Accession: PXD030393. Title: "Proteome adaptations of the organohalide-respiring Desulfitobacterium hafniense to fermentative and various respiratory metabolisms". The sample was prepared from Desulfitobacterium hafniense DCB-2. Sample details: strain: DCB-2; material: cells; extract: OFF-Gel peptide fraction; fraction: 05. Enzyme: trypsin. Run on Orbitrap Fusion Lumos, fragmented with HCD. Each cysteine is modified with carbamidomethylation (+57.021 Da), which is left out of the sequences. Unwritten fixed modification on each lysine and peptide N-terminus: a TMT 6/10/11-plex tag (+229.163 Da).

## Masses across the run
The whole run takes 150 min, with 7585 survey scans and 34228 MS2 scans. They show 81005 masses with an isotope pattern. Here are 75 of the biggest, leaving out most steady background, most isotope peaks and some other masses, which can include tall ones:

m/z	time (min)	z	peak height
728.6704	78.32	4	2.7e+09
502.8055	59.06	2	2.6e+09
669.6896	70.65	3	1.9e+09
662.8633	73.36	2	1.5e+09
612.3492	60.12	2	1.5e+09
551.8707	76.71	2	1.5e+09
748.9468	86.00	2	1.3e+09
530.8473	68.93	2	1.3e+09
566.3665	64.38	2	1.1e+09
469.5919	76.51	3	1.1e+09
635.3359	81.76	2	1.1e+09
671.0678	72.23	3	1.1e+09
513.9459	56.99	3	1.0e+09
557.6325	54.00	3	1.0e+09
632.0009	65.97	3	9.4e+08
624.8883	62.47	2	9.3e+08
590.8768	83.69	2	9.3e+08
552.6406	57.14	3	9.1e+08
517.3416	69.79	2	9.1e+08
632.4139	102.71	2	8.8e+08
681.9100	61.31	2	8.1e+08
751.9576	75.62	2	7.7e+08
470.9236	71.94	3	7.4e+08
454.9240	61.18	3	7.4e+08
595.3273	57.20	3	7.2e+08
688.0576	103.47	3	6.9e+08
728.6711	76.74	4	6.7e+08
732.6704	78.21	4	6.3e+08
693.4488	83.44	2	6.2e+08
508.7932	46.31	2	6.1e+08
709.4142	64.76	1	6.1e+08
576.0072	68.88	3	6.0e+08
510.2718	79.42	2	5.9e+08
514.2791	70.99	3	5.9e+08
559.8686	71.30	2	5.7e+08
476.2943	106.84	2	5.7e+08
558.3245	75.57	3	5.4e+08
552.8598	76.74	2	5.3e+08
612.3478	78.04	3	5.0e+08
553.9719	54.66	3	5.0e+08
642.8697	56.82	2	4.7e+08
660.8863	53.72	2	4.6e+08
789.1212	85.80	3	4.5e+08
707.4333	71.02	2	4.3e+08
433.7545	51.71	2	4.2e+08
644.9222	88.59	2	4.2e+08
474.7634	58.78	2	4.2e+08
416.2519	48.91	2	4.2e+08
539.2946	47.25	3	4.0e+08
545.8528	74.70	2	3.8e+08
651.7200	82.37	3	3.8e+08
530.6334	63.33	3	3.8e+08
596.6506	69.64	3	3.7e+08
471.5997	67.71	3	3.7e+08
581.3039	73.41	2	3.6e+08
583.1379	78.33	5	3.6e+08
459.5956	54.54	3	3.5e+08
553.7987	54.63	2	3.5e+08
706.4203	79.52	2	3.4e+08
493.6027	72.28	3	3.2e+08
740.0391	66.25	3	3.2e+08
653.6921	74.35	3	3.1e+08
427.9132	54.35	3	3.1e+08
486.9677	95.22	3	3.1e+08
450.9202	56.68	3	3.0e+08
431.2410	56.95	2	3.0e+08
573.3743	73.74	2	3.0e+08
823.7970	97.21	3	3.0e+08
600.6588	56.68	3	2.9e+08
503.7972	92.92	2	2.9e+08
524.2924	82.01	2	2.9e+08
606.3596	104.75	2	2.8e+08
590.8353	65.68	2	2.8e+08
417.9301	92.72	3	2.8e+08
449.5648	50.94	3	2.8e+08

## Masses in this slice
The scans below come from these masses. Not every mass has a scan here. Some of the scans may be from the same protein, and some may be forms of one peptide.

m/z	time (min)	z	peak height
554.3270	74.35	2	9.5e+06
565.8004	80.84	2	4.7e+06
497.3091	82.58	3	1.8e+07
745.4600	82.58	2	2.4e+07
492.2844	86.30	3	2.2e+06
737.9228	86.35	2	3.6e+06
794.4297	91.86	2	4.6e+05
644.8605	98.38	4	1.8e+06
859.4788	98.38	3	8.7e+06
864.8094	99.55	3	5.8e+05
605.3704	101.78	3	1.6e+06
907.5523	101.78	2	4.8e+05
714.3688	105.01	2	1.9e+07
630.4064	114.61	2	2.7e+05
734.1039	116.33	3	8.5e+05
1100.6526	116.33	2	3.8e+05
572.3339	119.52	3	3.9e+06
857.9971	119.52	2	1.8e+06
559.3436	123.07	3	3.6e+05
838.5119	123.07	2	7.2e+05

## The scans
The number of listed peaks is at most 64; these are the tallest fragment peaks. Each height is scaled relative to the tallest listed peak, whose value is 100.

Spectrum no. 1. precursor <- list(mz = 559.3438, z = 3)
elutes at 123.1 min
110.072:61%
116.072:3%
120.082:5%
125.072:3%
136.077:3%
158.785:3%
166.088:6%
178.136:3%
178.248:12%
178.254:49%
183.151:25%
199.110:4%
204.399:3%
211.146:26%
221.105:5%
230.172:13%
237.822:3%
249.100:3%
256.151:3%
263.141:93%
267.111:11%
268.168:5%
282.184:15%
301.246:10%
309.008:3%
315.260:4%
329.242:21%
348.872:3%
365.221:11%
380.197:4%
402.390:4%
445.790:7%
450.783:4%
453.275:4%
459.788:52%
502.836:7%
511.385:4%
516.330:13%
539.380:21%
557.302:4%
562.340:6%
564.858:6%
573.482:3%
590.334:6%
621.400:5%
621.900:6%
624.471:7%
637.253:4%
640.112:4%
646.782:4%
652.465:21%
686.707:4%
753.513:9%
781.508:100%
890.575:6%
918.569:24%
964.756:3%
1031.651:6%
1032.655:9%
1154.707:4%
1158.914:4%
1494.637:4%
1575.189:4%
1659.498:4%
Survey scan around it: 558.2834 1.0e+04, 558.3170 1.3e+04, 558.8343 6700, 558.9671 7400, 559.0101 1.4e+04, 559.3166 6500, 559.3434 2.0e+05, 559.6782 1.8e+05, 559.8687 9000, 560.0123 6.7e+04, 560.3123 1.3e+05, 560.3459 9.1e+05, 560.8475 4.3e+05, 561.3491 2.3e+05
Rank 1: VPLIEHLPLATPF, probability 99%
Assigned peaks:
110.072:61% (immonium H)
116.072:3% (none)
120.082:5% (immonium F)
125.072:3% (none)
136.077:3% (none)
158.785:3% (none)
166.088:6% (y1)
178.136:3% (none)
178.248:12% (none)
178.254:49% (none)
183.151:25% (int. PL-CO)
199.110:4% (int. TP)
204.399:3% (none)
211.146:26% (int. PL)
221.105:5% (none)
230.172:13% (tag ion)
237.822:3% (none)
249.100:3% (int. EH-H2O)
256.151:3% (none)
263.141:93% (y2)
267.111:11% (int. EH)
268.168:5% (none)
282.184:15% (int. PLA)
301.246:10% (a1)
309.008:3% (none)
315.260:4% (none)
329.242:21% (b1)
348.872:3% (none)
365.221:11% (none)
380.197:4% (int. IEH)
402.390:4% (none)
445.790:7% (none)
450.783:4% (b6-H2O++)
453.275:4% (int. PLIE)
459.788:52% (b6++)
502.836:7% (none)
511.385:4% (a3)
516.330:13% (b7++)
539.380:21% (b3)
557.302:4% (none)
562.340:6% (none)
564.858:6% (b8++)
573.482:3% (none)
590.334:6% (int. PLIEH)
621.400:5% (b9++)
621.900:6% (b9++ iso1)
624.471:7% (a4)
637.253:4% (none)
640.112:4% (none)
646.782:4% (none)
652.465:21% (b4)
686.707:4% (none)
753.513:9% (a5)
781.508:100% (b5)
890.575:6% (a6)
918.569:24% (b6)
964.756:3% (none)
1031.651:6% (b7)
1032.655:9% (none)
1154.707:4% (none)
1158.914:4% (none)
1494.637:4% (none)
1575.189:4% (none)
1659.498:4% (none)

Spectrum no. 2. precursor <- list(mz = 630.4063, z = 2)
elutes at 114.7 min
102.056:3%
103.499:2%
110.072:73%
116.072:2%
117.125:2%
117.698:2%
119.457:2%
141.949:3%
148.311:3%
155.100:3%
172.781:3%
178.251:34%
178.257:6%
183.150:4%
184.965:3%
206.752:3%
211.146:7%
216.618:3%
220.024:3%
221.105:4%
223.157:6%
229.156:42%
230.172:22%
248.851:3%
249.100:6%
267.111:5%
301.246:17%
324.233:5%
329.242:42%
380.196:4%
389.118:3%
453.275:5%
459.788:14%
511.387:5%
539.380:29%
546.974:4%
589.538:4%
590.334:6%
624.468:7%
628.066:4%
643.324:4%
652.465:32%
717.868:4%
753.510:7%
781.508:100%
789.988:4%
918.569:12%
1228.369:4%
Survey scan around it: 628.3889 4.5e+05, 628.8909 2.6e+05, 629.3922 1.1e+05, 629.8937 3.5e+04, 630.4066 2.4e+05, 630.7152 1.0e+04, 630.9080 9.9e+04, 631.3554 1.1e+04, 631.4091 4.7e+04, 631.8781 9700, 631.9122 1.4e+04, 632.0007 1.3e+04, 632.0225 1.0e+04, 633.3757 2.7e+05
Relative to scan 1, the neutral mass is about 416.21 Da lighter. Recurring here: scan 1's b1, b3, b4, b5, b6 and b6++.
Rank 1: VPLIEHLPL, probability 99%
Assigned peaks:
102.056:3% (immonium E)
103.499:2% (none)
110.072:73% (immonium H)
116.072:2% (none)
117.125:2% (none)
117.698:2% (none)
119.457:2% (none)
141.949:3% (none)
148.311:3% (none)
155.100:3% (none)
172.781:3% (none)
178.251:34% (none)
178.257:6% (none)
183.150:4% (none)
184.965:3% (none)
206.752:3% (none)
211.146:7% (y2-H2O)
216.618:3% (none)
220.024:3% (none)
221.105:4% (none)
223.157:6% (none)
229.156:42% (y2)
230.172:22% (tag ion)
248.851:3% (none)
249.100:6% (int. EH-H2O)
267.111:5% (int. EH)
301.246:17% (a1)
324.233:5% (y3-H2O)
329.242:42% (b1)
380.196:4% (int. IEH)
389.118:3% (none)
453.275:5% (int. PLIE)
459.788:14% (b6++)
511.387:5% (a3)
539.380:29% (b3)
546.974:4% (none)
589.538:4% (none)
590.334:6% (y5-H2O)
624.468:7% (a4)
628.066:4% (none)
643.324:4% (none)
652.465:32% (b4)
717.868:4% (none)
753.510:7% (a5)
781.508:100% (b5)
789.988:4% (none)
918.569:12% (b6)
1228.369:4% (none)

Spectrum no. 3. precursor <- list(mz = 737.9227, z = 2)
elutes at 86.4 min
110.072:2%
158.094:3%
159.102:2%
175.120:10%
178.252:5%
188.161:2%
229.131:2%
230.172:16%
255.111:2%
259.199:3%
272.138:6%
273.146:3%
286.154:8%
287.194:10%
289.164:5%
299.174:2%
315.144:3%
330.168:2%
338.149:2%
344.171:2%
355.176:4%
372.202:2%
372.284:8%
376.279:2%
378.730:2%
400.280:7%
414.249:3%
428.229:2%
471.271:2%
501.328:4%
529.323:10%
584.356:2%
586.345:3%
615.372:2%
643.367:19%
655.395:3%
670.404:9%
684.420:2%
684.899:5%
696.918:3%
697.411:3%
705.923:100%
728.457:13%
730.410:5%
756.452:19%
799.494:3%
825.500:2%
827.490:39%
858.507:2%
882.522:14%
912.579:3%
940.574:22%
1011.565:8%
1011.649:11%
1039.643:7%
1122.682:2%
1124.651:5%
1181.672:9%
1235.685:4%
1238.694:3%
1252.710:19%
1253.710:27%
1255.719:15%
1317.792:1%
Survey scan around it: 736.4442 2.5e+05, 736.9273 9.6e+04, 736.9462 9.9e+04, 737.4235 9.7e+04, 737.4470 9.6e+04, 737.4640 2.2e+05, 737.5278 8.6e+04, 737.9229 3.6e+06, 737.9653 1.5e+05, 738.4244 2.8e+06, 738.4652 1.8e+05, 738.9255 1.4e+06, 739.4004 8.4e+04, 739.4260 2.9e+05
Rank 1: GLEGGIALVM(+15.99)NR, probability 99%
Assigned peaks:
110.072:2% (none)
158.094:3% (y1-NH3)
159.102:2% (none)
175.120:10% (y1)
178.252:5% (none)
188.161:2% (none)
229.131:2% (none)
230.172:16% (tag ion)
255.111:2% (none)
259.199:3% (a1)
272.138:6% (y2-NH3)
273.146:3% (none)
286.154:8% (none)
287.194:10% (b1)
289.164:5% (y2)
299.174:2% (int. GGIA)
315.144:3% (none)
330.168:2% (none)
338.149:2% (none)
344.171:2% (none)
355.176:4% (none)
372.202:2% (y3-CH4SO)
372.284:8% (a2)
376.279:2% (none)
378.730:2% (none)
400.280:7% (b2)
414.249:3% (none)
428.229:2% (none)
471.271:2% (y4-CH4SO)
501.328:4% (a3)
529.323:10% (b3)
584.356:2% (y5-CH4SO)
586.345:3% (b4)
615.372:2% (a5)
643.367:19% (b5)
655.395:3% (y6-CH4SO)
670.404:9% (none)
684.420:2% (none)
684.899:5% (none)
696.918:3% (none)
697.411:3% (none)
705.923:100% (p-CH4SO++)
728.457:13% (a6)
730.410:5% (none)
756.452:19% (b6)
799.494:3% (a7)
825.500:2% (y8-CH4SO)
827.490:39% (b7)
858.507:2% (none)
882.522:14% (y9-CH4SO)
912.579:3% (a8)
940.574:22% (b8)
1011.565:8% (y10-CH4SO)
1011.649:11% (a9)
1039.643:7% (b9)
1122.682:2% (b10-CH4SO)
1124.651:5% (y11-CH4SO)
1181.672:9% (none)
1235.685:4% (none)
1238.694:3% (none)
1252.710:19% (none)
1253.710:27% (none)
1255.719:15% (none)
1317.792:1% (none)

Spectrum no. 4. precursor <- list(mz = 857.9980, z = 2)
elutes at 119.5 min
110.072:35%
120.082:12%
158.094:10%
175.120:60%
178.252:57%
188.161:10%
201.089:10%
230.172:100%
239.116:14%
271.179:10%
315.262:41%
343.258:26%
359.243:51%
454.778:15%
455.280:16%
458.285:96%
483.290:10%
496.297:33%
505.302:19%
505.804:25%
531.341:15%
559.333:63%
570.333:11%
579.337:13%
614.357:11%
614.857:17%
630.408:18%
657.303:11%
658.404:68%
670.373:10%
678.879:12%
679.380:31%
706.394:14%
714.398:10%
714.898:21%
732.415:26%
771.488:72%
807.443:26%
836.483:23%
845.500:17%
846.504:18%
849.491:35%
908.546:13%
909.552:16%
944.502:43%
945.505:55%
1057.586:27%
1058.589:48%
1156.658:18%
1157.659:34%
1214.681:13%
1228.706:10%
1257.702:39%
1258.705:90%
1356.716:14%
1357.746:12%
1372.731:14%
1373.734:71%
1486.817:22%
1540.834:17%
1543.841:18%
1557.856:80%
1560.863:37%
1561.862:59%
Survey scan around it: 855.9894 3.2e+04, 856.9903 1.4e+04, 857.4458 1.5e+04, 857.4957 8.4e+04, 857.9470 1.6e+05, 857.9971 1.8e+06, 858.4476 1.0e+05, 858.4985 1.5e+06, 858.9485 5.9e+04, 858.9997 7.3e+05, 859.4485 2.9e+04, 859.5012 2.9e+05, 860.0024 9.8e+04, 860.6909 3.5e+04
Rank 1: LDTVLHTFAEAIR, probability 99%
Assigned peaks:
110.072:35% (immonium H)
120.082:12% (immonium F)
158.094:10% (y1-NH3)
175.120:60% (y1)
178.252:57% (none)
188.161:10% (none)
201.089:10% (int. AE)
230.172:100% (tag ion)
239.116:14% (int. HT)
271.179:10% (y2-NH3)
315.262:41% (a1)
343.258:26% (b1)
359.243:51% (y3)
454.778:15% (b6++)
455.280:16% (b6++ iso1)
458.285:96% (b2)
483.290:10% (none)
496.297:33% (b7-H2O++)
505.302:19% (b7++)
505.804:25% (none)
531.341:15% (a3)
559.333:63% (b3)
570.333:11% (none)
579.337:13% (none)
614.357:11% (b9++)
614.857:17% (none)
630.408:18% (a4)
657.303:11% (none)
658.404:68% (b4)
670.373:10% (none)
678.879:12% (b10++)
679.380:31% (none)
706.394:14% (y6)
714.398:10% (b11++)
714.898:21% (none)
732.415:26% (none)
771.488:72% (b5)
807.443:26% (y7)
836.483:23% (none)
845.500:17% (none)
846.504:18% (none)
849.491:35% (none)
908.546:13% (b6)
909.552:16% (none)
944.502:43% (y8)
945.505:55% (none)
1057.586:27% (y9)
1058.589:48% (none)
1156.658:18% (b8)
1157.659:34% (none)
1214.681:13% (none)
1228.706:10% (none)
1257.702:39% (y11)
1258.705:90% (none)
1356.716:14% (none)
1357.746:12% (none)
1372.731:14% (y12)
1373.734:71% (none)
1486.817:22% (none)
1540.834:17% (none)
1543.841:18% (none)
1557.856:80% (none)
1560.863:37% (none)
1561.862:59% (none)

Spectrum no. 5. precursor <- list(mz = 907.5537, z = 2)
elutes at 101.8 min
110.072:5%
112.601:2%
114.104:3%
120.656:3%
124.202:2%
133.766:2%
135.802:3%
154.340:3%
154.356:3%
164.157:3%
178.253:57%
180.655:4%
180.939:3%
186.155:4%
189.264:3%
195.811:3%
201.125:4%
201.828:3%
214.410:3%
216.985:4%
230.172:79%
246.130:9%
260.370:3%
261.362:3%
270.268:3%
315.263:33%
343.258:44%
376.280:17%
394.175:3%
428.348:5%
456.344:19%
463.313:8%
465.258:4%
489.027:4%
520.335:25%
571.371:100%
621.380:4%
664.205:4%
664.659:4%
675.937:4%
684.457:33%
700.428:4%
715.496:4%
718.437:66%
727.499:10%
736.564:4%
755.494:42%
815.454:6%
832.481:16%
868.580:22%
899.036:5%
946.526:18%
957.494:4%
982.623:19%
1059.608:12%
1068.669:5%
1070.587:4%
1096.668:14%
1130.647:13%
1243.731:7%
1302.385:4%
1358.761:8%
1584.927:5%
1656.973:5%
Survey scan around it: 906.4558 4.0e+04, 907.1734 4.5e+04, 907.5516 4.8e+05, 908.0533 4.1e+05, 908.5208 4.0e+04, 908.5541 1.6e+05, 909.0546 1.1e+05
Rank 1: IIDIALNNPTGSK, probability 99%
Assigned peaks:
110.072:5% (none)
112.601:2% (none)
114.104:3% (none)
120.656:3% (none)
124.202:2% (none)
133.766:2% (none)
135.802:3% (none)
154.340:3% (none)
154.356:3% (none)
164.157:3% (none)
178.253:57% (none)
180.655:4% (none)
180.939:3% (none)
186.155:4% (none)
189.264:3% (none)
195.811:3% (none)
201.125:4% (none)
201.828:3% (none)
214.410:3% (none)
216.985:4% (none)
230.172:79% (tag ion)
246.130:9% (none)
260.370:3% (none)
261.362:3% (none)
270.268:3% (none)
315.263:33% (a1)
343.258:44% (b1)
376.280:17% (y1)
394.175:3% (none)
428.348:5% (a2)
456.344:19% (b2)
463.313:8% (y2)
465.258:4% (y7-NH3++)
489.027:4% (none)
520.335:25% (y3)
571.371:100% (b3)
621.380:4% (y4)
664.205:4% (none)
664.659:4% (none)
675.937:4% (none)
684.457:33% (b4)
700.428:4% (y5-H2O)
715.496:4% (none)
718.437:66% (y5)
727.499:10% (a5)
736.564:4% (none)
755.494:42% (b5)
815.454:6% (y6-NH3)
832.481:16% (y6)
868.580:22% (b6)
899.036:5% (p-NH3++)
946.526:18% (y7)
957.494:4% (none)
982.623:19% (b7)
1059.608:12% (y8)
1068.669:5% (a8)
1070.587:4% (none)
1096.668:14% (b8)
1130.647:13% (y9)
1243.731:7% (y10)
1302.385:4% (none)
1358.761:8% (y11)
1584.927:5% (none)
1656.973:5% (none)

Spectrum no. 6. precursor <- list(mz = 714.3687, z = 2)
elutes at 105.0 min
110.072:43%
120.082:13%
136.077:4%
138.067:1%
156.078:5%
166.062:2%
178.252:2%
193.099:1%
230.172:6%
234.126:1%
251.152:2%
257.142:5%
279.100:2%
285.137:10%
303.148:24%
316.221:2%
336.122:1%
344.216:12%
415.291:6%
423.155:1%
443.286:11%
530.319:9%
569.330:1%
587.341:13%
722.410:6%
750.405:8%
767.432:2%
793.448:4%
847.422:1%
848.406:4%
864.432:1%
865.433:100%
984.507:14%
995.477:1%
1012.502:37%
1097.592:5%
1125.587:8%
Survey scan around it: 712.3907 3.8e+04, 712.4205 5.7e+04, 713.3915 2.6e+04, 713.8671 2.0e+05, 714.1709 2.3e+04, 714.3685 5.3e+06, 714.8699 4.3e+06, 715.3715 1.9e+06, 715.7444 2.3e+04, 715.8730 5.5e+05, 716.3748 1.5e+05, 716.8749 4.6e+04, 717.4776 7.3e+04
Rank 1: NVSGYDFIHF, probability 99%
Assigned peaks:
110.072:43% (immonium H)
120.082:13% (immonium F)
136.077:4% (immonium Y)
138.067:1% (none)
156.078:5% (none)
166.062:2% (none)
178.252:2% (none)
193.099:1% (none)
230.172:6% (tag ion)
234.126:1% (none)
251.152:2% (int. IH)
257.142:5% (none)
279.100:2% (int. YD)
285.137:10% (y2-H2O)
303.148:24% (y2)
316.221:2% (a1)
336.122:1% (int. GYD)
344.216:12% (b1)
415.291:6% (a2)
423.155:1% (int. SGYD)
443.286:11% (b2)
530.319:9% (b3)
569.330:1% (b4-H2O)
587.341:13% (b4)
722.410:6% (a5)
750.405:8% (b5)
767.432:2% (none)
793.448:4% (none)
847.422:1% (b6-H2O)
848.406:4% (b6-NH3)
864.432:1% (none)
865.433:100% (b6)
984.507:14% (a7)
995.477:1% (b7-NH3)
1012.502:37% (b7)
1097.592:5% (a8)
1125.587:8% (b8)

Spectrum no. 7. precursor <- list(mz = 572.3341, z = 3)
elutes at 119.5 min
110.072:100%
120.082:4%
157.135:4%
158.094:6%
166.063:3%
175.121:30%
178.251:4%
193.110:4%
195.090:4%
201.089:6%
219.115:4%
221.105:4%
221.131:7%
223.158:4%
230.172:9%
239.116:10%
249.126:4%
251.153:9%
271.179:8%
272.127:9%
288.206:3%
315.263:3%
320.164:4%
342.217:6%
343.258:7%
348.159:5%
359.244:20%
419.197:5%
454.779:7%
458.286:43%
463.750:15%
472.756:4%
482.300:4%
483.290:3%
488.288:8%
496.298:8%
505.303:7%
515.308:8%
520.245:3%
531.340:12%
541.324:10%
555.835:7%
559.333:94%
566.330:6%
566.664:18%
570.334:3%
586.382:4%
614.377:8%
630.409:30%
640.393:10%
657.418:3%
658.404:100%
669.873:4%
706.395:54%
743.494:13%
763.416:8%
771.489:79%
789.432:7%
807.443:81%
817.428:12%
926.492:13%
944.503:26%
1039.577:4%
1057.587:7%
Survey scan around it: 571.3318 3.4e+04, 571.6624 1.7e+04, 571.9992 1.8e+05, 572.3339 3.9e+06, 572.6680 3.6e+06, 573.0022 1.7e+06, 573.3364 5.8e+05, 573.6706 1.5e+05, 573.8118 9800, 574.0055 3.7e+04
Same neutral mass as scan 4, in a different charge state and at about the same time. Shared peaks include scan 4's b6++, b7++, y1, y3, y6, y7, y8 and y9.
Rank 1: LDTVLHTFAEAIR, probability 95%
Assigned peaks:
110.072:100% (immonium H)
120.082:4% (immonium F)
157.135:4% (none)
158.094:6% (y1-NH3)
166.063:3% (none)
175.121:30% (y1)
178.251:4% (none)
193.110:4% (none)
195.090:4% (none)
201.089:6% (int. AE)
219.115:4% (int. FA)
221.105:4% (int. HT-H2O)
221.131:7% (int. TF-CO)
223.158:4% (int. LH-CO)
230.172:9% (tag ion)
239.116:10% (int. HT)
249.126:4% (int. TF)
251.153:9% (int. LH)
271.179:8% (y2-NH3)
272.127:9% (int. AEA)
288.206:3% (y2)
315.263:3% (a1)
320.164:4% (int. TFA)
342.217:6% (y3-NH3)
343.258:7% (b1)
348.159:5% (int. FAE)
359.244:20% (y3)
419.197:5% (int. FAEA)
454.779:7% (b6++)
458.286:43% (b2)
463.750:15% (y8-H2O++)
472.756:4% (y8++)
482.300:4% (none)
483.290:3% (none)
488.288:8% (y4)
496.298:8% (b7-H2O++)
505.303:7% (b7++)
515.308:8% (none)
520.245:3% (none)
531.340:12% (a3)
541.324:10% (b3-H2O)
555.835:7% (none)
559.333:94% (b3)
566.330:6% (p-H2O+++)
566.664:18% (none)
570.334:3% (none)
586.382:4% (none)
614.377:8% (none)
630.409:30% (a4)
640.393:10% (b4-H2O)
657.418:3% (none)
658.404:100% (b4)
669.873:4% (b10-H2O++)
706.395:54% (y6)
743.494:13% (a5)
763.416:8% (none)
771.489:79% (b5)
789.432:7% (y7-H2O)
807.443:81% (y7)
817.428:12% (none)
926.492:13% (y8-H2O)
944.503:26% (y8)
1039.577:4% (y9-H2O)
1057.587:7% (y9)

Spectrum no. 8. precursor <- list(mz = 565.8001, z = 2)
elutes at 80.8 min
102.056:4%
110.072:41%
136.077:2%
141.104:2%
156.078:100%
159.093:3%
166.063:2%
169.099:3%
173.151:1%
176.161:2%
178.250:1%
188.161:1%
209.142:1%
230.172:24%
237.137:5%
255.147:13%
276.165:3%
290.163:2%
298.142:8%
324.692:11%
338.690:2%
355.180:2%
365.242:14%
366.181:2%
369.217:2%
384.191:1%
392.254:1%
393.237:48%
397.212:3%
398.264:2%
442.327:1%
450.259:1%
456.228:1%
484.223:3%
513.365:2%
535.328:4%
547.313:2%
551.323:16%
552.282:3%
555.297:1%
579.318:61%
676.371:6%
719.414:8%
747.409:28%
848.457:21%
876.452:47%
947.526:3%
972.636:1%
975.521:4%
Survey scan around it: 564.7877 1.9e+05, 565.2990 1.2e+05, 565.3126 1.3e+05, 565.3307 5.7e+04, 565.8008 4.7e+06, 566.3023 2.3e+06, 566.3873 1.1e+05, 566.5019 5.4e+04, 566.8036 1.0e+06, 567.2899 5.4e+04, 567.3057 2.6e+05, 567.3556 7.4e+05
Rank 1: YWPAEVH, probability 99%
Assigned peaks:
102.056:4% (immonium E)
110.072:41% (immonium H)
136.077:2% (immonium Y)
141.104:2% (int. PA-CO)
156.078:100% (y1)
159.093:3% (immonium W)
166.063:2% (none)
169.099:3% (int. PA)
173.151:1% (none)
176.161:2% (none)
178.250:1% (none)
188.161:1% (none)
209.142:1% (none)
230.172:24% (tag ion)
237.137:5% (y2-H2O)
255.147:13% (y2)
276.165:3% (none)
290.163:2% (none)
298.142:8% (int. PAE)
324.692:11% (none)
338.690:2% (none)
355.180:2% (int. WPA)
365.242:14% (a1)
366.181:2% (y3-H2O)
369.217:2% (none)
384.191:1% (y3)
392.254:1% (none)
393.237:48% (b1)
397.212:3% (int. PAEV)
398.264:2% (none)
442.327:1% (none)
450.259:1% (none)
456.228:1% (none)
484.223:3% (int. WPAE)
513.365:2% (none)
535.328:4% (none)
547.313:2% (none)
551.323:16% (a2)
552.282:3% (y5)
555.297:1% (none)
579.318:61% (b2)
676.371:6% (b3)
719.414:8% (a4)
747.409:28% (b4)
848.457:21% (a5)
876.452:47% (b5)
947.526:3% (a6)
972.636:1% (none)
975.521:4% (b6)

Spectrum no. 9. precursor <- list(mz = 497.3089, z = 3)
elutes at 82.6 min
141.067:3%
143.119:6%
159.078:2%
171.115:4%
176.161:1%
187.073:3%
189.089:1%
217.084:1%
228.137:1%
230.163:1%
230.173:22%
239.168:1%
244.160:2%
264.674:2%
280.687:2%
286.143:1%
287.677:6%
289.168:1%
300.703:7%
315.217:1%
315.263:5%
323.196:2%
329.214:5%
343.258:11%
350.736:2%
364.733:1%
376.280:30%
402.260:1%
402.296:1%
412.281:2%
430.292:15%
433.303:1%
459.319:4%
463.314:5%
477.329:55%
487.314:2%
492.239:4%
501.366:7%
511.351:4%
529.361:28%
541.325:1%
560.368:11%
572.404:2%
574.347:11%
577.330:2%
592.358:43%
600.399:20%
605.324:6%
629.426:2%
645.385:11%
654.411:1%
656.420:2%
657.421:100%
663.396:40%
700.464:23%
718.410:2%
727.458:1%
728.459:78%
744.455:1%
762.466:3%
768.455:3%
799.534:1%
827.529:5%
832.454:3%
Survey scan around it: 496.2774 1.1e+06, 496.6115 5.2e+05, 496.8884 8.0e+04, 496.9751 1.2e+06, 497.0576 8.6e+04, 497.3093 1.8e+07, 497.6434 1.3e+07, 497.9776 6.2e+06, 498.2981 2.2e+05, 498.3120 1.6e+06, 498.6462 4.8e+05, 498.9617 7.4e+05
Rank 1: ISVAGAVADTK, probability 99%
Assigned peaks:
141.067:3% (none)
143.119:6% (int. VA-CO)
159.078:2% (int. AD-CO)
171.115:4% (int. VA)
176.161:1% (none)
187.073:3% (int. AD)
189.089:1% (int. DT-CO)
217.084:1% (int. DT)
228.137:1% (int. VAG)
230.163:1% (y2-H2O++)
230.173:22% (tag ion)
239.168:1% (y2++)
244.160:2% (none)
264.674:2% (none)
280.687:2% (none)
286.143:1% (int. VAD)
287.677:6% (y3-H2O++)
289.168:1% (none)
300.703:7% (none)
315.217:1% (none)
315.263:5% (a1)
323.196:2% (y4-H2O++)
329.214:5% (none)
343.258:11% (b1)
350.736:2% (none)
364.733:1% (none)
376.280:30% (y1)
402.260:1% (none)
402.296:1% (a2)
412.281:2% (b2-H2O)
430.292:15% (b2)
433.303:1% (none)
459.319:4% (y2-H2O)
463.314:5% (none)
477.329:55% (y2)
487.314:2% (none)
492.239:4% (none)
501.366:7% (a3)
511.351:4% (b3-H2O)
529.361:28% (b3)
541.325:1% (none)
560.368:11% (none)
572.404:2% (a4)
574.347:11% (y3-H2O)
577.330:2% (none)
592.358:43% (y3)
600.399:20% (b4)
605.324:6% (none)
629.426:2% (a5)
645.385:11% (y4-H2O)
654.411:1% (none)
656.420:2% (none)
657.421:100% (b5)
663.396:40% (y4)
700.464:23% (a6)
718.410:2% (none)
727.458:1% (none)
728.459:78% (b6)
744.455:1% (y5-H2O)
762.466:3% (y5)
768.455:3% (none)
799.534:1% (a7)
827.529:5% (b7)
832.454:3% (none)
Further peaks fit a co-eluting peptide: DM(+15.99)ILNVPSK (3+, m/z 497.63): 463.31 = y2, 492.24 = b2, 560.37 = y3, 605.32 = b3, 718.41 = b4, 832.45 = b5

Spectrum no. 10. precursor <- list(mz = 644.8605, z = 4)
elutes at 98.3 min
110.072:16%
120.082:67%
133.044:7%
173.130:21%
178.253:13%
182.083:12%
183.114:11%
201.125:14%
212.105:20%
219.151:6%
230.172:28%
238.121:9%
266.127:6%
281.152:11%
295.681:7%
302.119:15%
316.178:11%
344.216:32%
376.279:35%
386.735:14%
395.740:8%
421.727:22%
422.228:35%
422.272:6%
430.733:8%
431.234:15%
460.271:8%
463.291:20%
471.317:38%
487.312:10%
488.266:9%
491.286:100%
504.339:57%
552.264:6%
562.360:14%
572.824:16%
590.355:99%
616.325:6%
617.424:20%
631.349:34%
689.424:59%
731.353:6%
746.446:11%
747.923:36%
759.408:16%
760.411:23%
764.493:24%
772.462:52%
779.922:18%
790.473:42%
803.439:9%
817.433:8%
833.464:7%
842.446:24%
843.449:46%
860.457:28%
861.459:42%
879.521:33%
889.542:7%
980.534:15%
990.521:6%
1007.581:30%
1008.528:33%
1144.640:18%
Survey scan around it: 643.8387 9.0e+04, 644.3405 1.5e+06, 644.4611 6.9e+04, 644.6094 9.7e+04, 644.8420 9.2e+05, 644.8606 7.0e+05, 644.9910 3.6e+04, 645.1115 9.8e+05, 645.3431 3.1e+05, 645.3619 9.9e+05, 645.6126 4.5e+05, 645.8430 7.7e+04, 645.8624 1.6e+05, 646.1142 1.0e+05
Rank 1: NFVVTVEPGM(+15.99)LHQDFIQK, probability 99%
Assigned peaks:
110.072:16% (immonium H)
120.082:67% (immonium F)
133.044:7% (none)
173.130:21% (int. VT-CO)
178.253:13% (none)
182.083:12% (none)
183.114:11% (int. VT-H2O)
201.125:14% (int. VT)
212.105:20% (none)
219.151:6% (none)
230.172:28% (tag ion)
238.121:9% (none)
266.127:6% (int. HQ)
281.152:11% (none)
295.681:7% (none)
302.119:15% (int. PGM(+15.99))
316.178:11% (none)
344.216:32% (b1)
376.279:35% (y1)
386.735:14% (none)
395.740:8% (none)
421.727:22% (none)
422.228:35% (none)
422.272:6% (none)
430.733:8% (none)
431.234:15% (none)
460.271:8% (none)
463.291:20% (a2)
471.317:38% (none)
487.312:10% (y2-NH3)
488.266:9% (none)
491.286:100% (b2)
504.339:57% (y2)
552.264:6% (int. PGM(+15.99)LH)
562.360:14% (a3)
572.824:16% (y7++)
590.355:99% (b3)
616.325:6% (none)
617.424:20% (y3)
631.349:34% (none)
689.424:59% (b4)
731.353:6% (none)
746.446:11% (none)
747.923:36% (y11-CH4SO++)
759.408:16% (none)
760.411:23% (none)
764.493:24% (y4)
772.462:52% (b5-H2O)
779.922:18% (y11++)
790.473:42% (b5)
803.439:9% (none)
817.433:8% (none)
833.464:7% (none)
842.446:24% (none)
843.449:46% (none)
860.457:28% (none)
861.459:42% (none)
879.521:33% (y5)
889.542:7% (b6)
980.534:15% (none)
990.521:6% (none)
1007.581:30% (y6)
1008.528:33% (none)
1144.640:18% (y7)

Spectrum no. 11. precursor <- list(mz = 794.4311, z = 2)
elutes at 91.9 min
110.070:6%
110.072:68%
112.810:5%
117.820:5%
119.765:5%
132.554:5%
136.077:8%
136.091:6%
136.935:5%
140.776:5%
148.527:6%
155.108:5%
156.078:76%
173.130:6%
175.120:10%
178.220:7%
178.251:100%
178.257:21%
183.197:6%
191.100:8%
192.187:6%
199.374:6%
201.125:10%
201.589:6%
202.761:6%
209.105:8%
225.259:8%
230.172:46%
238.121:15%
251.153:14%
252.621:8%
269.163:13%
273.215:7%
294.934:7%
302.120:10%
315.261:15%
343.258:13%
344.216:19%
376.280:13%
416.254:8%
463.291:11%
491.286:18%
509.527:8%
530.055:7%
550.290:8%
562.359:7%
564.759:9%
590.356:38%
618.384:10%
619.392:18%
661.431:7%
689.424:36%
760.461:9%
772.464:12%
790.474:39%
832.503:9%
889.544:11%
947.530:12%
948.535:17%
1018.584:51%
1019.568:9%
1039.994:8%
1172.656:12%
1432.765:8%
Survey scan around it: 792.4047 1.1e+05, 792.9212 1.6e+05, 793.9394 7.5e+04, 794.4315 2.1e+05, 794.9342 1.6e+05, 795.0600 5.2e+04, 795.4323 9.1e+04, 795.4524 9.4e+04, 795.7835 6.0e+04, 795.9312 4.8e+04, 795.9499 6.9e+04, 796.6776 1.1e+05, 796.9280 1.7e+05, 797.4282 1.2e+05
Compared with scan 10, the neutral mass is about 988.57 Da lighter. Recurring here: scan 10's b1, b2, b3, b4, b5 and b6. Shifted by that mass: scan 10's y7 to 156.08 (y1 here).
Rank 1: NFVVTVEPGM(+15.99)LH, probability 70%; NFVVTVEP(+15.99)GMLH, probability 25%
Same sequence; the site is what is uncertain.
Assigned peaks for the leading candidate:
110.070:6% (none)
110.072:68% (immonium H)
112.810:5% (none)
117.820:5% (none)
119.765:5% (none)
132.554:5% (none)
136.077:8% (none)
136.091:6% (none)
136.935:5% (none)
140.776:5% (none)
148.527:6% (none)
155.108:5% (none)
156.078:76% (y1)
173.130:6% (int. VT-CO)
175.120:10% (none)
178.220:7% (none)
178.251:100% (none)
178.257:21% (none)
183.197:6% (none)
191.100:8% (none)
192.187:6% (none)
199.374:6% (none)
201.125:10% (int. VT)
201.589:6% (none)
202.761:6% (none)
209.105:8% (none)
225.259:8% (none)
230.172:46% (tag ion)
238.121:15% (none)
251.153:14% (y2-H2O)
252.621:8% (none)
269.163:13% (y2)
273.215:7% (none)
294.934:7% (none)
302.120:10% (int. PGM(+15.99))
315.261:15% (none)
343.258:13% (none)
344.216:19% (b1)
376.280:13% (none)
416.254:8% (none)
463.291:11% (a2)
491.286:18% (b2)
509.527:8% (none)
530.055:7% (none)
550.290:8% (none)
562.359:7% (a3)
564.759:9% (none)
590.356:38% (b3)
618.384:10% (none)
619.392:18% (none)
661.431:7% (a4)
689.424:36% (b4)
760.461:9% (none)
772.464:12% (b5-H2O)
790.474:39% (b5)
832.503:9% (none)
889.544:11% (b6)
947.530:12% (none)
948.535:17% (none)
1018.584:51% (b7)
1019.568:9% (none)
1039.994:8% (none)
1172.656:12% (b9)
1432.765:8% (none)

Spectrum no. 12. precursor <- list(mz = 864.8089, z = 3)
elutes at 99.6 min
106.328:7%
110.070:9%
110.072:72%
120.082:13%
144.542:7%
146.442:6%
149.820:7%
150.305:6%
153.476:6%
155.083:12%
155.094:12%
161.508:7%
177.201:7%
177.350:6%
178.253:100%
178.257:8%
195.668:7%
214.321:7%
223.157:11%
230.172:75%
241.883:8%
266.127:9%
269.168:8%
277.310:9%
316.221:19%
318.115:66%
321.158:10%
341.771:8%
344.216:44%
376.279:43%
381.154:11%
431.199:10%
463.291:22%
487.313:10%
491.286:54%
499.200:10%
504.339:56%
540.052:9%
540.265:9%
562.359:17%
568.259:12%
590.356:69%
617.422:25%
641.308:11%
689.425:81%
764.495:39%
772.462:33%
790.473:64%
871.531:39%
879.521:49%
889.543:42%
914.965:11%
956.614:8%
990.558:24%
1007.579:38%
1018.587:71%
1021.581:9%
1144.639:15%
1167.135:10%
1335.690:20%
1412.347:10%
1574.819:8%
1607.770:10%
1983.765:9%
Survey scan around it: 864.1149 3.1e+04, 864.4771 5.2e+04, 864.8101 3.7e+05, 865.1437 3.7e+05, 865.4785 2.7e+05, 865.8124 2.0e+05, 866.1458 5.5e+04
Against scan 10, this peptide measures about 15.99 Da heavier. The peaks in common include scan 10's b6, y1, y2, y3, y4, y5, y6 and y7.
Rank 1: NFVVTVEPGM(+31.99)LHQDFIQK, probability 85%
Assigned peaks:
106.328:7% (none)
110.070:9% (none)
110.072:72% (immonium H)
120.082:13% (immonium F)
144.542:7% (none)
146.442:6% (none)
149.820:7% (none)
150.305:6% (none)
153.476:6% (none)
155.083:12% (int. PG)
155.094:12% (none)
161.508:7% (none)
177.201:7% (none)
177.350:6% (none)
178.253:100% (none)
178.257:8% (none)
195.668:7% (none)
214.321:7% (none)
223.157:11% (none)
230.172:75% (tag ion)
241.883:8% (none)
266.127:9% (int. HQ)
269.168:8% (none)
277.310:9% (none)
316.221:19% (a1)
318.115:66% (int. PGM(+31.99))
321.158:10% (none)
341.771:8% (none)
344.216:44% (b1)
376.279:43% (y1)
381.154:11% (int. HQD)
431.199:10% (int. PGM(+31.99)L)
463.291:22% (a2)
487.313:10% (y2-NH3)
491.286:54% (b2)
499.200:10% (none)
504.339:56% (y2)
540.052:9% (none)
540.265:9% (none)
562.359:17% (a3)
568.259:12% (int. PGM(+31.99)LH)
590.356:69% (b3)
617.422:25% (y3)
641.308:11% (none)
689.425:81% (b4)
764.495:39% (y4)
772.462:33% (b5-H2O)
790.473:64% (b5)
871.531:39% (b6-H2O)
879.521:49% (y5)
889.543:42% (b6)
914.965:11% (b14++)
956.614:8% (none)
990.558:24% (y6-NH3)
1007.579:38% (y6)
1018.587:71% (b7)
1021.581:9% (none)
1144.639:15% (y7)
1167.135:10% (none)
1335.690:20% (b10)
1412.347:10% (none)
1574.819:8% (none)
1607.770:10% (none)
1983.765:9% (none)

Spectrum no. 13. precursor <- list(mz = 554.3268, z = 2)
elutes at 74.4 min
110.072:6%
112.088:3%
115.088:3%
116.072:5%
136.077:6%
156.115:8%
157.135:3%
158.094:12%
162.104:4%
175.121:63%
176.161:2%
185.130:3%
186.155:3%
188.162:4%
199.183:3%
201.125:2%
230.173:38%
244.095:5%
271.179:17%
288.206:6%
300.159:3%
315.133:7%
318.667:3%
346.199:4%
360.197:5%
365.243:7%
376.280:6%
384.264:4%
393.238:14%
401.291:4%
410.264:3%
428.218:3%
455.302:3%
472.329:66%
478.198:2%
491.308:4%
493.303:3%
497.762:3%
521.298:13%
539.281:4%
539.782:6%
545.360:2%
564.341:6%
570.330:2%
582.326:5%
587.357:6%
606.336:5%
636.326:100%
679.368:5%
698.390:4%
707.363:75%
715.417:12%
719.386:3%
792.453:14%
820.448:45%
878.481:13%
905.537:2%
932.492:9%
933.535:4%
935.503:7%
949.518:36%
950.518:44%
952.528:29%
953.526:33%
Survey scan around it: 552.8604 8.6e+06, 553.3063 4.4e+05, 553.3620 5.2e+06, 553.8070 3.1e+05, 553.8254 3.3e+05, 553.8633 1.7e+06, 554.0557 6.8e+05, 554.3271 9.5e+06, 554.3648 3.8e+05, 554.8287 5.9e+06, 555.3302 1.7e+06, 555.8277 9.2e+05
Rank 1: YQDALLR, probability 99%
Assigned peaks:
110.072:6% (none)
112.088:3% (immonium R-NH3)
115.088:3% (none)
116.072:5% (none)
136.077:6% (immonium Y)
156.115:8% (none)
157.135:3% (int. AL-CO)
158.094:12% (y1-NH3)
162.104:4% (none)
175.121:63% (y1)
176.161:2% (none)
185.130:3% (int. AL)
186.155:3% (none)
188.162:4% (none)
199.183:3% (none)
201.125:2% (none)
230.173:38% (tag ion)
244.095:5% (int. QD)
271.179:17% (y2-NH3)
288.206:6% (y2)
300.159:3% (int. DAL)
315.133:7% (int. QDA)
318.667:3% (none)
346.199:4% (none)
360.197:5% (none)
365.243:7% (a1)
376.280:6% (none)
384.264:4% (y3-NH3)
393.238:14% (b1)
401.291:4% (y3)
410.264:3% (none)
428.218:3% (int. QDAL)
455.302:3% (y4-NH3)
472.329:66% (y4)
478.198:2% (none)
491.308:4% (none)
493.303:3% (a2)
497.762:3% (none)
521.298:13% (b2)
539.281:4% (none)
539.782:6% (none)
545.360:2% (none)
564.341:6% (none)
570.330:2% (y5-NH3)
582.326:5% (none)
587.357:6% (y5)
606.336:5% (none)
636.326:100% (b3)
679.368:5% (a4)
698.390:4% (y6-NH3)
707.363:75% (b4)
715.417:12% (y6)
719.386:3% (none)
792.453:14% (a5)
820.448:45% (b5)
878.481:13% (none)
905.537:2% (a6)
932.492:9% (none)
933.535:4% (b6)
935.503:7% (none)
949.518:36% (none)
950.518:44% (none)
952.528:29% (none)
953.526:33% (none)

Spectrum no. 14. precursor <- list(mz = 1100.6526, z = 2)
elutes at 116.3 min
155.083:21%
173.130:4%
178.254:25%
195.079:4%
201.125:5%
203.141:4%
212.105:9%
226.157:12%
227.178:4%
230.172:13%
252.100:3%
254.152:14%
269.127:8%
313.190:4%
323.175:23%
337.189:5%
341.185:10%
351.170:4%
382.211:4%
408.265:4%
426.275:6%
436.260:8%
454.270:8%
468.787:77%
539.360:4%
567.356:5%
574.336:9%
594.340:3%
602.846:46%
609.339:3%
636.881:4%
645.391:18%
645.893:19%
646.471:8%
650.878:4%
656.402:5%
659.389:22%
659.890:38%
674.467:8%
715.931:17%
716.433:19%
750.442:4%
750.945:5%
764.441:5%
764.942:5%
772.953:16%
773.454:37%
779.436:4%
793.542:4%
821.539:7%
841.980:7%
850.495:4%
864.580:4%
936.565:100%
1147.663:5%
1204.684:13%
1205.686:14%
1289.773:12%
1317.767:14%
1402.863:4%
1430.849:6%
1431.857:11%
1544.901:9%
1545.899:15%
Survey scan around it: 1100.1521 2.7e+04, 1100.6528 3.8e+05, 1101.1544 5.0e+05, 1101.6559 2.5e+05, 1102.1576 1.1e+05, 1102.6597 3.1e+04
Rank 1: SKFDPNGILNPGVSLLA, probability 99%
Assigned peaks:
155.083:21% (none)
173.130:4% (none)
178.254:25% (none)
195.079:4% (none)
201.125:5% (none)
203.141:4% (y2)
212.105:9% (none)
226.157:12% (none)
227.178:4% (none)
230.172:13% (tag ion)
252.100:3% (none)
254.152:14% (int. PGV)
269.127:8% (int. PNG)
313.190:4% (none)
323.175:23% (none)
337.189:5% (none)
341.185:10% (int. PGVS)
351.170:4% (none)
382.211:4% (int. PNGI)
408.265:4% (none)
426.275:6% (none)
436.260:8% (none)
454.270:8% (int. PGVSL)
468.787:77% (none)
539.360:4% (none)
567.356:5% (int. PGVSLL)
574.336:9% (none)
594.340:3% (none)
602.846:46% (none)
609.339:3% (int. PNGILN)
636.881:4% (none)
645.391:18% (none)
645.893:19% (none)
646.471:8% (a2)
650.878:4% (b8-NH3++)
656.402:5% (y7)
659.389:22% (b8++)
659.890:38% (none)
674.467:8% (b2)
715.931:17% (b9++)
716.433:19% (b9++ iso1)
750.442:4% (none)
750.945:5% (none)
764.441:5% (b10-NH3++)
764.942:5% (b10-NH3++ iso1)
772.953:16% (b10++)
773.454:37% (none)
779.436:4% (none)
793.542:4% (a3)
821.539:7% (b3)
841.980:7% (none)
850.495:4% (none)
864.580:4% (none)
936.565:100% (b4)
1147.663:5% (b6)
1204.684:13% (b7)
1205.686:14% (b7 iso1)
1289.773:12% (a8)
1317.767:14% (b8)
1402.863:4% (a9)
1430.849:6% (b9)
1431.857:11% (none)
1544.901:9% (b10)
1545.899:15% (b10 iso1)

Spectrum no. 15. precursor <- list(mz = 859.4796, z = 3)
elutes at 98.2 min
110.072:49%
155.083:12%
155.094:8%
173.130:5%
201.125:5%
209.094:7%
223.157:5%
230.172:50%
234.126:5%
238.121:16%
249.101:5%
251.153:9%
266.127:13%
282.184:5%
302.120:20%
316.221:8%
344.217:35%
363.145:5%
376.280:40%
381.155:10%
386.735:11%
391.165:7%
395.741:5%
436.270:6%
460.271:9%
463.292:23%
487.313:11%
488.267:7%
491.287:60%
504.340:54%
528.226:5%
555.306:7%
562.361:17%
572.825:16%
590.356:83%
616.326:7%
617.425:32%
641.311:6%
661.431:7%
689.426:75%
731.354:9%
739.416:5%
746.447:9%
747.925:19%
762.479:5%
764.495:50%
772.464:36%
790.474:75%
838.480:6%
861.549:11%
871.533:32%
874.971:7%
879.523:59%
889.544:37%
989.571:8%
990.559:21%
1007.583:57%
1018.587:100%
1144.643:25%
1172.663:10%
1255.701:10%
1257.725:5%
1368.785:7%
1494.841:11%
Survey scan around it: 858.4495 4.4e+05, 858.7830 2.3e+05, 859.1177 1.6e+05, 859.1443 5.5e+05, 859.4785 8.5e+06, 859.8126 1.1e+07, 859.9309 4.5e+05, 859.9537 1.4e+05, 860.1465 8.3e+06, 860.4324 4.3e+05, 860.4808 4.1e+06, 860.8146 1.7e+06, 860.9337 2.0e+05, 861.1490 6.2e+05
The same neutral mass as scan 10, in a different charge state and at about the same time. Recurring here: scan 10's y1, y2, y3, y4, y5, y6, y7 and y7++.
Rank 1: NFVVTVEPGM(+15.99)LHQDFIQK, probability 99%
Assigned peaks:
110.072:49% (immonium H)
155.083:12% (int. PG)
155.094:8% (none)
173.130:5% (int. VT-CO)
201.125:5% (int. VT)
209.094:7% (none)
223.157:5% (int. LH-CO)
230.172:50% (tag ion)
234.126:5% (none)
238.121:16% (none)
249.101:5% (none)
251.153:9% (int. LH)
266.127:13% (int. HQ)
282.184:5% (none)
302.120:20% (int. PGM(+15.99))
316.221:8% (a1)
344.217:35% (b1)
363.145:5% (none)
376.280:40% (y1)
381.155:10% (int. HQD)
386.735:11% (none)
391.165:7% (int. QDF)
395.741:5% (none)
436.270:6% (none)
460.271:9% (none)
463.292:23% (a2)
487.313:11% (y2-NH3)
488.267:7% (none)
491.287:60% (b2)
504.340:54% (y2)
528.226:5% (int. HQDF)
555.306:7% (none)
562.361:17% (a3)
572.825:16% (y7++)
590.356:83% (b3)
616.326:7% (none)
617.425:32% (y3)
641.311:6% (none)
661.431:7% (a4)
689.426:75% (b4)
731.354:9% (none)
739.416:5% (none)
746.447:9% (none)
747.925:19% (none)
762.479:5% (a5)
764.495:50% (y4)
772.464:36% (b5-H2O)
790.474:75% (b5)
838.480:6% (none)
861.549:11% (a6)
871.533:32% (b6-H2O)
874.971:7% (none)
879.523:59% (y5)
889.544:37% (b6)
989.571:8% (y6-H2O)
990.559:21% (y6-NH3)
1007.583:57% (y6)
1018.587:100% (b7)
1144.643:25% (y7)
1172.663:10% (b9)
1255.701:10% (b10-CH4SO)
1257.725:5% (y8)
1368.785:7% (b11-CH4SO)
1494.841:11% (y11-CH4SO)

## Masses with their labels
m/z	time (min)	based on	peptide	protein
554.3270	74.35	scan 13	YQDALLR	metG
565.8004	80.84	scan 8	YWPAEVH	metG
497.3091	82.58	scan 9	ISVAGAVADTK	FAD linked oxidase domain protein (B8FVI6)
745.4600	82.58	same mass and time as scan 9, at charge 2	ISVAGAVADTK	FAD linked oxidase domain protein (B8FVI6)
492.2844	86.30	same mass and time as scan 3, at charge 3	GLEGGIALVM(+15.99)NR	FAD linked oxidase domain protein (B8FVI6)
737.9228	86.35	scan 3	GLEGGIALVM(+15.99)NR	FAD linked oxidase domain protein (B8FVI6)
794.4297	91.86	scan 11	NFVVTVEPGM(+15.99)LH (site uncertain)	FAD linked oxidase domain protein (B8FVI6)
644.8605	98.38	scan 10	NFVVTVEPGM(+15.99)LHQDFIQK	FAD linked oxidase domain protein (B8FVI6)
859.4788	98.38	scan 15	NFVVTVEPGM(+15.99)LHQDFIQK	FAD linked oxidase domain protein (B8FVI6)
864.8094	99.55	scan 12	NFVVTVEPGM(+31.99)LHQDFIQK	FAD linked oxidase domain protein (B8FVI6)
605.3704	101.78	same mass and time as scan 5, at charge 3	IIDIALNNPTGSK	Radical SAM domain protein (B8FTT9)
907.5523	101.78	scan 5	IIDIALNNPTGSK	Radical SAM domain protein (B8FTT9)
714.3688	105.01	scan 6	NVSGYDFIHF	FAD linked oxidase domain protein (B8FVI6)
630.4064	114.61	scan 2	VPLIEHLPL	Radical SAM domain protein (B8FTT9)
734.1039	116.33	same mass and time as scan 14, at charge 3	SKFDPNGILNPGVSLLA	FAD linked oxidase domain protein (B8FVI6)
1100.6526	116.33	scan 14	SKFDPNGILNPGVSLLA	FAD linked oxidase domain protein (B8FVI6)
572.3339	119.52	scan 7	LDTVLHTFAEAIR	metG
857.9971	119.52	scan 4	LDTVLHTFAEAIR	metG
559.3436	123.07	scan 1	VPLIEHLPLATPF	Radical SAM domain protein (B8FTT9)
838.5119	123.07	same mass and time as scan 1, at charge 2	VPLIEHLPLATPF	Radical SAM domain protein (B8FTT9)

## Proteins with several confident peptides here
- Scans 1, 2 and 5: 3 peptides of Radical SAM domain protein (Dhaf_4173, B8FTT9). These scans cover residues 7-19 and 177-189 of its 344 residues.
- Scans 3, 6, 9, 10, 11, 12, 14 and 15: 6 peptides of FAD linked oxidase domain protein (Dhaf_4383, B8FVI6). These scans cover residues 60-82, 93-110, 175-184 and 414-430 of its 430 residues.
- Scans 4, 7, 8 and 13: 3 peptides of Methionine--tRNA ligase (metG, B8FY31). These scans cover residues 166-172, 247-253 and 439-451 of its 647 residues.